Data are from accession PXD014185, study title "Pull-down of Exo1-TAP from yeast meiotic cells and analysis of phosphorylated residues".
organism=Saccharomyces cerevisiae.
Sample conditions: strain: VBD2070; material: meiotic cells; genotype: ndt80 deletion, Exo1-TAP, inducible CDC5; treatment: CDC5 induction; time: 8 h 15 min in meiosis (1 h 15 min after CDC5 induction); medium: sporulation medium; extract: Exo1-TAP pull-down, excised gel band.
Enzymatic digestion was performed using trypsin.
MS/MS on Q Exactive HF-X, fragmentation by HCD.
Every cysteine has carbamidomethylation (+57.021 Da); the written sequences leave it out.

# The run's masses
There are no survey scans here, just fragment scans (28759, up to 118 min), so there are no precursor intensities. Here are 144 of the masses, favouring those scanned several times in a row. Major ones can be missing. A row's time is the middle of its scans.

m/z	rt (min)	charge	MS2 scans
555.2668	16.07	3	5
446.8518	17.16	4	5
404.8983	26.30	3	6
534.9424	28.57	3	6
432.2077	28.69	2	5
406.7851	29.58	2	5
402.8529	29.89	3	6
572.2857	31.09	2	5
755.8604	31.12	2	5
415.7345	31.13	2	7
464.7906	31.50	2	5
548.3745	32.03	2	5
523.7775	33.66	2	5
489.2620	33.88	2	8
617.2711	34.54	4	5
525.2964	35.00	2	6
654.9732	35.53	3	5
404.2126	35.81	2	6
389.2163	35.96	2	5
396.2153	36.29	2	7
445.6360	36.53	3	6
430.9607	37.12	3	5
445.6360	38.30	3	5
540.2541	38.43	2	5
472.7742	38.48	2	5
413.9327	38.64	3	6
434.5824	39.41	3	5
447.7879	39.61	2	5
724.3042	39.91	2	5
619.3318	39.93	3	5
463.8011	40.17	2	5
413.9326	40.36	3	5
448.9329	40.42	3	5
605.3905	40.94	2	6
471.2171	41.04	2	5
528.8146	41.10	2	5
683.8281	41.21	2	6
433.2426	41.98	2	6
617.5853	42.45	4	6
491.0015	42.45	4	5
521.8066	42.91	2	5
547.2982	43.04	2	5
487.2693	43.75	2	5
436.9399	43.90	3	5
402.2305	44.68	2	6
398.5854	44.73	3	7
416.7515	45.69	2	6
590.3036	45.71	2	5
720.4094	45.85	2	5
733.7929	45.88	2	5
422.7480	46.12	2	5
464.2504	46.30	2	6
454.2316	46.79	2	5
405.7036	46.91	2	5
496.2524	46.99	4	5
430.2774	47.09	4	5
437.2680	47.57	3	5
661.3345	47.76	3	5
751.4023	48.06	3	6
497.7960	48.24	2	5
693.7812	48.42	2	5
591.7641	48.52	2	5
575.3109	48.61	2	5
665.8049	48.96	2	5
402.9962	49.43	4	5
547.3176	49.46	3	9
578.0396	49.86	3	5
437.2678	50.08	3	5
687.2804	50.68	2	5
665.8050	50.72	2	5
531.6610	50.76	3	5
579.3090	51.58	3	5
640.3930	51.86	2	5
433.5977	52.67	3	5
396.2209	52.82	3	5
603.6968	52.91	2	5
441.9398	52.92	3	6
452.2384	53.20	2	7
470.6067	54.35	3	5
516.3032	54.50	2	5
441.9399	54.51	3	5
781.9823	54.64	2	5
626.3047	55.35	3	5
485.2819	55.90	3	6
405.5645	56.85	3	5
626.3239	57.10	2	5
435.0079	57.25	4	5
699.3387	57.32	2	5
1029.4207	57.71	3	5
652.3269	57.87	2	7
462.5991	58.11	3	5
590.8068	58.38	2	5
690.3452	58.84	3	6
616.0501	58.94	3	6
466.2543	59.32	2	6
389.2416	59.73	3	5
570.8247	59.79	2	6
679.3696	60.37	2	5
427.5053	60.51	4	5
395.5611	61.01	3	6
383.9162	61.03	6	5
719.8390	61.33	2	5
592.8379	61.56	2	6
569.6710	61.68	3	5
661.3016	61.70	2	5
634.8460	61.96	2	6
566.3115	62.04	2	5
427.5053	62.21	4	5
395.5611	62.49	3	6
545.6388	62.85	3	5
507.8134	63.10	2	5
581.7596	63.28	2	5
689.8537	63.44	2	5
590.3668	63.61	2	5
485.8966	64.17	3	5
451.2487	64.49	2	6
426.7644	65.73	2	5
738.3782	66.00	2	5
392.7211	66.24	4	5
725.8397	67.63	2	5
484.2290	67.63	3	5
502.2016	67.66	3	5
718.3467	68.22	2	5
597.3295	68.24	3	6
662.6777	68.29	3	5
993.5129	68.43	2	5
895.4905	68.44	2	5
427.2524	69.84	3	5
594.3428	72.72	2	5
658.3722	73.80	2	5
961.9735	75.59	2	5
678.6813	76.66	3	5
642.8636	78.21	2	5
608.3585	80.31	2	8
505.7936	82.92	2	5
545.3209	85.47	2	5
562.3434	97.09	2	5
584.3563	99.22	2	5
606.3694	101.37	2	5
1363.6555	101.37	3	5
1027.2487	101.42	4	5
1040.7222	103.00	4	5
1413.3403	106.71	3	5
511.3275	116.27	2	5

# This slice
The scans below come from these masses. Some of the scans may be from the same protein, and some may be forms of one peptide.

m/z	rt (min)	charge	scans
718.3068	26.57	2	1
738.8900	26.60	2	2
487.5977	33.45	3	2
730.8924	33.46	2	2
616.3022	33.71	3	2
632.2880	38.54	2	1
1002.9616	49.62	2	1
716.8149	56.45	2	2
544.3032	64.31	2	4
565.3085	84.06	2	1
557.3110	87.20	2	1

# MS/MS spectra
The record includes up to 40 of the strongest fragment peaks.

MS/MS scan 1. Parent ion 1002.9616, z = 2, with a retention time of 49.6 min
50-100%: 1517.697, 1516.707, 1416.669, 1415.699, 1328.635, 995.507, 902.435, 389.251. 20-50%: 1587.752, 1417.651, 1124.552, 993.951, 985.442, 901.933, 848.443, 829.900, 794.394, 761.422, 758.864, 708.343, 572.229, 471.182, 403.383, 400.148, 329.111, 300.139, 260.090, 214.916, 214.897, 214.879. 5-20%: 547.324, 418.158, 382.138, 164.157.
Fragment matches:
389.251 y3
761.422 y6
848.443 y7
995.507 y8
1124.552 y9
1328.635 y11
1415.699 y12
708.343 y12++
1516.707 y13
758.864 y13++
1587.752 y14
794.394 y14++
829.900 y15++
901.933 y17++
260.090 b3
418.158 b5
329.111 b4-H2O
400.148 b5-H2O
471.182 b6-H2O
572.229 b7-H2O
993.951 precursor-H2O++
902.435 y17++ isotope
Peptide: SDGSAATSGFEFSKEDTLR (prob. 99%)
Source protein: 26S proteasome regulatory subunit RPN1 (RPN1, P38764)

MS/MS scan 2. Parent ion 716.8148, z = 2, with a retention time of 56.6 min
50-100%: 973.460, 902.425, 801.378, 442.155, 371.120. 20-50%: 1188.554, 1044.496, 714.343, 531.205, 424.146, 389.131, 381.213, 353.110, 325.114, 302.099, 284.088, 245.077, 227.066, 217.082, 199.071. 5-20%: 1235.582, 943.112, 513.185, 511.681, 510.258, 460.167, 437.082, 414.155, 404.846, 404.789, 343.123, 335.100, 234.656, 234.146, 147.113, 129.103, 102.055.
Fragment matches:
147.113 y1
234.146 y2
381.213 y3
510.258 y4
714.343 y6
801.378 y7
902.425 y8
973.460 y9
1044.496 y10
1188.554 y12
245.077 b2
302.099 b3
389.131 b4
460.167 b5
531.205 b6
129.103 y1-H2O
227.066 b2-H2O
284.088 b3-H2O
371.120 b4-H2O
442.155 b5-H2O
102.055 a1
217.082 a2
Peptide: [+42.0106]-SDGSAATSGFEFSK (prob. 90%)
Source protein: 26S proteasome regulatory subunit RPN1 (RPN1, P38764)

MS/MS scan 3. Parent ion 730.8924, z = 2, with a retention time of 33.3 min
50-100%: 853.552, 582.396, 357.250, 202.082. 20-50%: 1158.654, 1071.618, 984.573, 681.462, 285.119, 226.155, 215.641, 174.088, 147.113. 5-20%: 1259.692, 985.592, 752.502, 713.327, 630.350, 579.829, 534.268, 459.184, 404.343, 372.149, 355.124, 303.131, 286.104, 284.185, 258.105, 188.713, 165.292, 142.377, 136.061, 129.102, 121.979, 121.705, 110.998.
Fragment matches:
147.113 y1
357.250 y3
582.396 y5
681.462 y6
752.502 y7
853.552 y8
984.573 y9
1071.618 y10
1158.654 y11
579.829 y11++
1259.692 y12
630.350 y12++
202.082 b2
303.131 b3
129.102 y1-H2O
285.119 b3-H2O
286.104 b3-NH3
372.149 b4-H2O
459.184 b5-H2O
174.088 a2
226.155 int(PK)
Peptide: NSTSSMTAVPKPLK (prob. 99%)
Source protein: 26S proteasome regulatory subunit RPN1 (RPN1, P38764)

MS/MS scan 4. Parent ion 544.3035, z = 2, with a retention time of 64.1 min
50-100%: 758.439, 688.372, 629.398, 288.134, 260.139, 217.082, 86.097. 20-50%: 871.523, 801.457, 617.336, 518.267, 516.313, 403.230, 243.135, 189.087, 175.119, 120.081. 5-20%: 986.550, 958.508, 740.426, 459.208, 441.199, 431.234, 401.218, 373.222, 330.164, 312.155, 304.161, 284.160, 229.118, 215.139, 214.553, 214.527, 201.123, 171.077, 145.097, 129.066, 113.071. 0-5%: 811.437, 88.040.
Fragment matches:
175.119 y1
304.161 y2
403.230 y3
516.313 y4
629.398 y5
758.439 y6
871.523 y7
986.550 y8
217.082 b2
330.164 b3
459.208 b4
740.426 y6-H2O
312.155 b3-H2O
441.199 b4-H2O
189.087 a2
201.123 int(DL-CO)
215.139 int(LE-CO)
229.118 int(DL)
243.135 int(LE)
86.097 L/I immonium
88.040 D immonium
Peptide: TDLELLVER (prob. 99%)
Source protein: 26S proteasome regulatory subunit RPN1 (RPN1, P38764)

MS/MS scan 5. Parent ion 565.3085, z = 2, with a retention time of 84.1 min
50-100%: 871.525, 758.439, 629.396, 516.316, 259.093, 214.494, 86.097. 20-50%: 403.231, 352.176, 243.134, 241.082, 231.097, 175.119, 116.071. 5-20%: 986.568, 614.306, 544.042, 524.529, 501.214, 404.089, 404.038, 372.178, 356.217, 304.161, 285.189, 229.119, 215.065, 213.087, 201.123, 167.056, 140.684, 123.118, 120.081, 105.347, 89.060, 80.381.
Compared with scan 4, this peptide measures about 42.01 Da heavier. Shared peaks include scan 4's y1, y2, y3, y4, y5, y6, y7 and y8. Shifted by that mass: scan 4's b2 to 259.093, b3 to 372.178, b4 to 501.214.
Fragment matches:
175.119 y1
304.161 y2
403.231 y3
516.316 y4
629.396 y5
758.439 y6
871.525 y7
986.568 y8
259.093 b2
372.178 b3
501.214 b4
614.306 b5
241.082 b2-H2O
116.071 a1
231.097 a2
201.123 int(DL-CO)
229.119 int(DL)
243.134 int(LE)
356.217 int(LEL)
86.097 L/I immonium
Peptide: [+42.0106]-TDLELLVER (prob. 90%)
Source protein: 26S proteasome regulatory subunit RPN1 (RPN1, P38764)

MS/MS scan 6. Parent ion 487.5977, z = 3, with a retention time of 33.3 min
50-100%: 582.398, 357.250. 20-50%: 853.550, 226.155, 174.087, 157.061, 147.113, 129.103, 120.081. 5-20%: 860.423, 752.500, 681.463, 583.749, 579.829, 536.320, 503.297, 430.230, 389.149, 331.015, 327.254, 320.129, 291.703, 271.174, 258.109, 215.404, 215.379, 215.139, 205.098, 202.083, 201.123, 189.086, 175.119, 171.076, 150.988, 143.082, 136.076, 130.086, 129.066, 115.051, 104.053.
The same neutral mass as scan 3, in a different charge state and at about the same time. Recurring here: scan 3's b2, y1, y3, y5, y6, y7, y8 and y11++.
Fragment matches:
147.113 y1
357.250 y3
582.398 y5
291.703 y5++
681.463 y6
752.500 y7
853.550 y8
536.320 y10++
579.829 y11++
202.083 b2
129.103 y1-H2O
130.086 y1-NH3
174.087 a2
171.076 int(ST-H2O)
189.086 int(ST)
226.155 int(PK)
320.129 int(SMT)
104.053 M immonium
Peptide: NSTSSMTAVPKPLK (prob. 99%)
Source protein: 26S proteasome regulatory subunit RPN1 (RPN1, P38764)

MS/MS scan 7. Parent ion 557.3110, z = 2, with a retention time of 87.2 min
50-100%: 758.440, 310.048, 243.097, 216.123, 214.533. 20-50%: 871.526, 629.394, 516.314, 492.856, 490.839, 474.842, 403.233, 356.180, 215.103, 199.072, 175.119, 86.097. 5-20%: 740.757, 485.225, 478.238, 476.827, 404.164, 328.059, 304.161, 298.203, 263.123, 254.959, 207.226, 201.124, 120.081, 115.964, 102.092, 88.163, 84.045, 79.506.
Against scan 4, this peptide measures about 26.02 Da heavier. Shared peaks include scan 4's y1, y2, y3, y4, y5, y6 and y7. Moved by the same mass: that scan's b2 to 243.097, b3 to 356.180, b4 to 485.225.
Fragment matches:
175.119 y1
304.161 y2
403.233 y3
516.314 y4
629.394 y5
758.440 y6
871.526 y7
243.097 b2
356.180 b3
485.225 b4
215.103 a2
84.045 E-H2O immonium
86.097 L/I immonium
Peptide: [+26.0157]-TDLELLVER (prob. 85%)
Source protein: 26S proteasome regulatory subunit RPN1 (RPN1, P38764)

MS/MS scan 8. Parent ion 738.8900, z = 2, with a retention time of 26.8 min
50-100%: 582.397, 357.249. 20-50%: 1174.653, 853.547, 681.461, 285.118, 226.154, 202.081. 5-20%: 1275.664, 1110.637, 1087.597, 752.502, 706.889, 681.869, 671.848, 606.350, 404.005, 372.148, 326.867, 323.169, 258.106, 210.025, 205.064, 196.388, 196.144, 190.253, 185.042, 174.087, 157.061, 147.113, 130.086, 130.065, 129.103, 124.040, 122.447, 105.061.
Relative to scan 6, this peptide measures about 15.99 Da heavier. Recurring here: scan 6's b2, y1, y3, y5, y6, y7 and y8.
Fragment matches:
147.113 y1
357.249 y3
582.397 y5
681.461 y6
752.502 y7
853.547 y8
1174.653 y11
681.869 y13++
202.081 b2
129.103 y1-H2O
130.086 y1-NH3
285.118 b3-H2O
372.148 b4-H2O
174.087 a2
706.889 precursor-CH4SO++
226.154 int(PK)
Peptide: NSTSSM[+15.9949]TAVPKPLK (prob. 99%)
Source protein: 26S proteasome regulatory subunit RPN1 (RPN1, P38764)

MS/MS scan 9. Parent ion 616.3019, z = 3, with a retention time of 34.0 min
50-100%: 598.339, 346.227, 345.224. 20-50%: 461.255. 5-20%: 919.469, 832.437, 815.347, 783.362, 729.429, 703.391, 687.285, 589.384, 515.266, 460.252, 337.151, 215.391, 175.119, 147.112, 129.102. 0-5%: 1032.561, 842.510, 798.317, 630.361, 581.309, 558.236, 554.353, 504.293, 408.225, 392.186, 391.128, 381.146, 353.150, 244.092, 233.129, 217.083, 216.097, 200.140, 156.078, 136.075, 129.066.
Fragment matches:
147.112 y1
703.391 y6
832.437 y7
919.469 y8
1032.561 y9
558.236 b4
687.285 b5
815.347 b6
129.102 y1-H2O
798.317 b6-NH3
Peptide: [+42.0106]-KEEEEQLSEEDAKLK (prob. 35%)
Source protein: 26S proteasome regulatory subunit RPN1 (RPN1, P38764), if the peptide is right

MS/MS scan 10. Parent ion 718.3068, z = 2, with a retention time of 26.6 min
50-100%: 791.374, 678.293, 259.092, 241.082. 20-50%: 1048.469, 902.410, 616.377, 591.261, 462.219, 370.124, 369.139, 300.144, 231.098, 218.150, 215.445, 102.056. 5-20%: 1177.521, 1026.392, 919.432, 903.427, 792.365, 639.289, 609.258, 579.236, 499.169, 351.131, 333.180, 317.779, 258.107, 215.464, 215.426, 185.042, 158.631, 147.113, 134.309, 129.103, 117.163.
Fragment matches:
147.113 y1
218.150 y2
333.180 y3
462.219 y4
591.261 y5
678.293 y6
791.374 y7
919.432 y8
1048.469 y9
1177.521 y10
259.092 b2
129.103 y1-H2O
902.410 y8-NH3
241.082 b2-H2O
370.124 b3-H2O
499.169 b4-H2O
102.056 a1
231.098 a2
258.107 int(EQ)
Peptide: EEEEQLSEEDAK (prob. 99%)
Source protein: 26S proteasome regulatory subunit RPN1 (RPN1, P38764)

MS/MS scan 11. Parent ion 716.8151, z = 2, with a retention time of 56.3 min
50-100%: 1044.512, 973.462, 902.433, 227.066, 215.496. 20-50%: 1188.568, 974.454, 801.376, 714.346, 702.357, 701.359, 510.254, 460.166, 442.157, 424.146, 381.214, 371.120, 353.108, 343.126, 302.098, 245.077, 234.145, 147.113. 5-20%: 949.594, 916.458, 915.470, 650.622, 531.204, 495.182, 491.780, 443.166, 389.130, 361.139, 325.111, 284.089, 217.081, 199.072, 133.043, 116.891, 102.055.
The same precursor as scan 2 and at about the same time. The peaks in common include that scan's y1, y2, y3, y4, y6, y7, y8 and y9.
Fragment matches:
147.113 y1
234.145 y2
381.214 y3
510.254 y4
714.346 y6
801.376 y7
902.433 y8
973.462 y9
245.077 b2
302.098 b3
389.130 b4
460.166 b5
531.204 b6
227.066 b2-H2O
284.089 b3-H2O
371.120 b4-H2O
442.157 b5-H2O
102.055 a1
217.081 a2
Peptide: [+42.0106]-SDGSAATSGFEFSK (prob. 90%)
Source protein: 26S proteasome regulatory subunit RPN1 (RPN1, P38764)

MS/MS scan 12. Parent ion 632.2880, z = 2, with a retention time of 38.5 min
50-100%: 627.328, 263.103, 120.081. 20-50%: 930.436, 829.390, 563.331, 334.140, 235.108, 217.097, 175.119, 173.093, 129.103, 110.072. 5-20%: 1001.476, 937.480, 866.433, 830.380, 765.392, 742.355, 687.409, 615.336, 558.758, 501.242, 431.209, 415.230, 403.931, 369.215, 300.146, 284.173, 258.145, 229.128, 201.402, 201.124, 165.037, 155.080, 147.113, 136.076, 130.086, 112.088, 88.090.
Fragment matches:
147.113 y1
284.173 y2
431.209 y3
627.328 y5
742.355 y6
829.390 y7
930.436 y8
1001.476 y9
501.242 y9++
558.758 y10++
263.103 b2
334.140 b3
129.103 y1-H2O
130.086 y1-NH3
563.331 y5-CH4SO
765.392 y7-CH4SO
866.433 y8-CH4SO
937.480 y9-CH4SO
235.108 a2
155.080 int(AT-H2O)
173.093 int(AT)
110.072 H immonium
120.081 F immonium
Peptide: FDATSDPVM[+15.9949]HK (prob. 99%)
Source protein: 26S proteasome regulatory subunit RPN1 (RPN1, P38764)

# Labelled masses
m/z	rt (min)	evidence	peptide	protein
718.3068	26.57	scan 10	EEEEQLSEEDAK	RPN1
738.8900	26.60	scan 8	NSTSSM[+15.9949]TAVPKPLK	RPN1
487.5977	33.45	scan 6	NSTSSMTAVPKPLK	RPN1
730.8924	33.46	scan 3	NSTSSMTAVPKPLK	RPN1
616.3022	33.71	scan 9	[+42.0106]-KEEEEQLSEEDAKLK (only a guess)	RPN1, if the peptide is right
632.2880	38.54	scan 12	FDATSDPVM[+15.9949]HK	RPN1
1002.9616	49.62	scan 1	SDGSAATSGFEFSKEDTLR	RPN1
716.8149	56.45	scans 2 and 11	[+42.0106]-SDGSAATSGFEFSK	RPN1
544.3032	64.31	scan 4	TDLELLVER	RPN1
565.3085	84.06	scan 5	[+42.0106]-TDLELLVER	RPN1
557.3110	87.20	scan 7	[+26.0157]-TDLELLVER	RPN1

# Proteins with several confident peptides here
- Scans 1, 2, 3, 4, 5, 6, 7, 8, 10, 11 and 12: 6 peptides of 26S proteasome regulatory subunit RPN1 (RPN1, P38764). These scans cover residues 33-44, 47-55, 77-90, 184-202 and 298-308 of its 993 residues. Scan 9 may belong here too.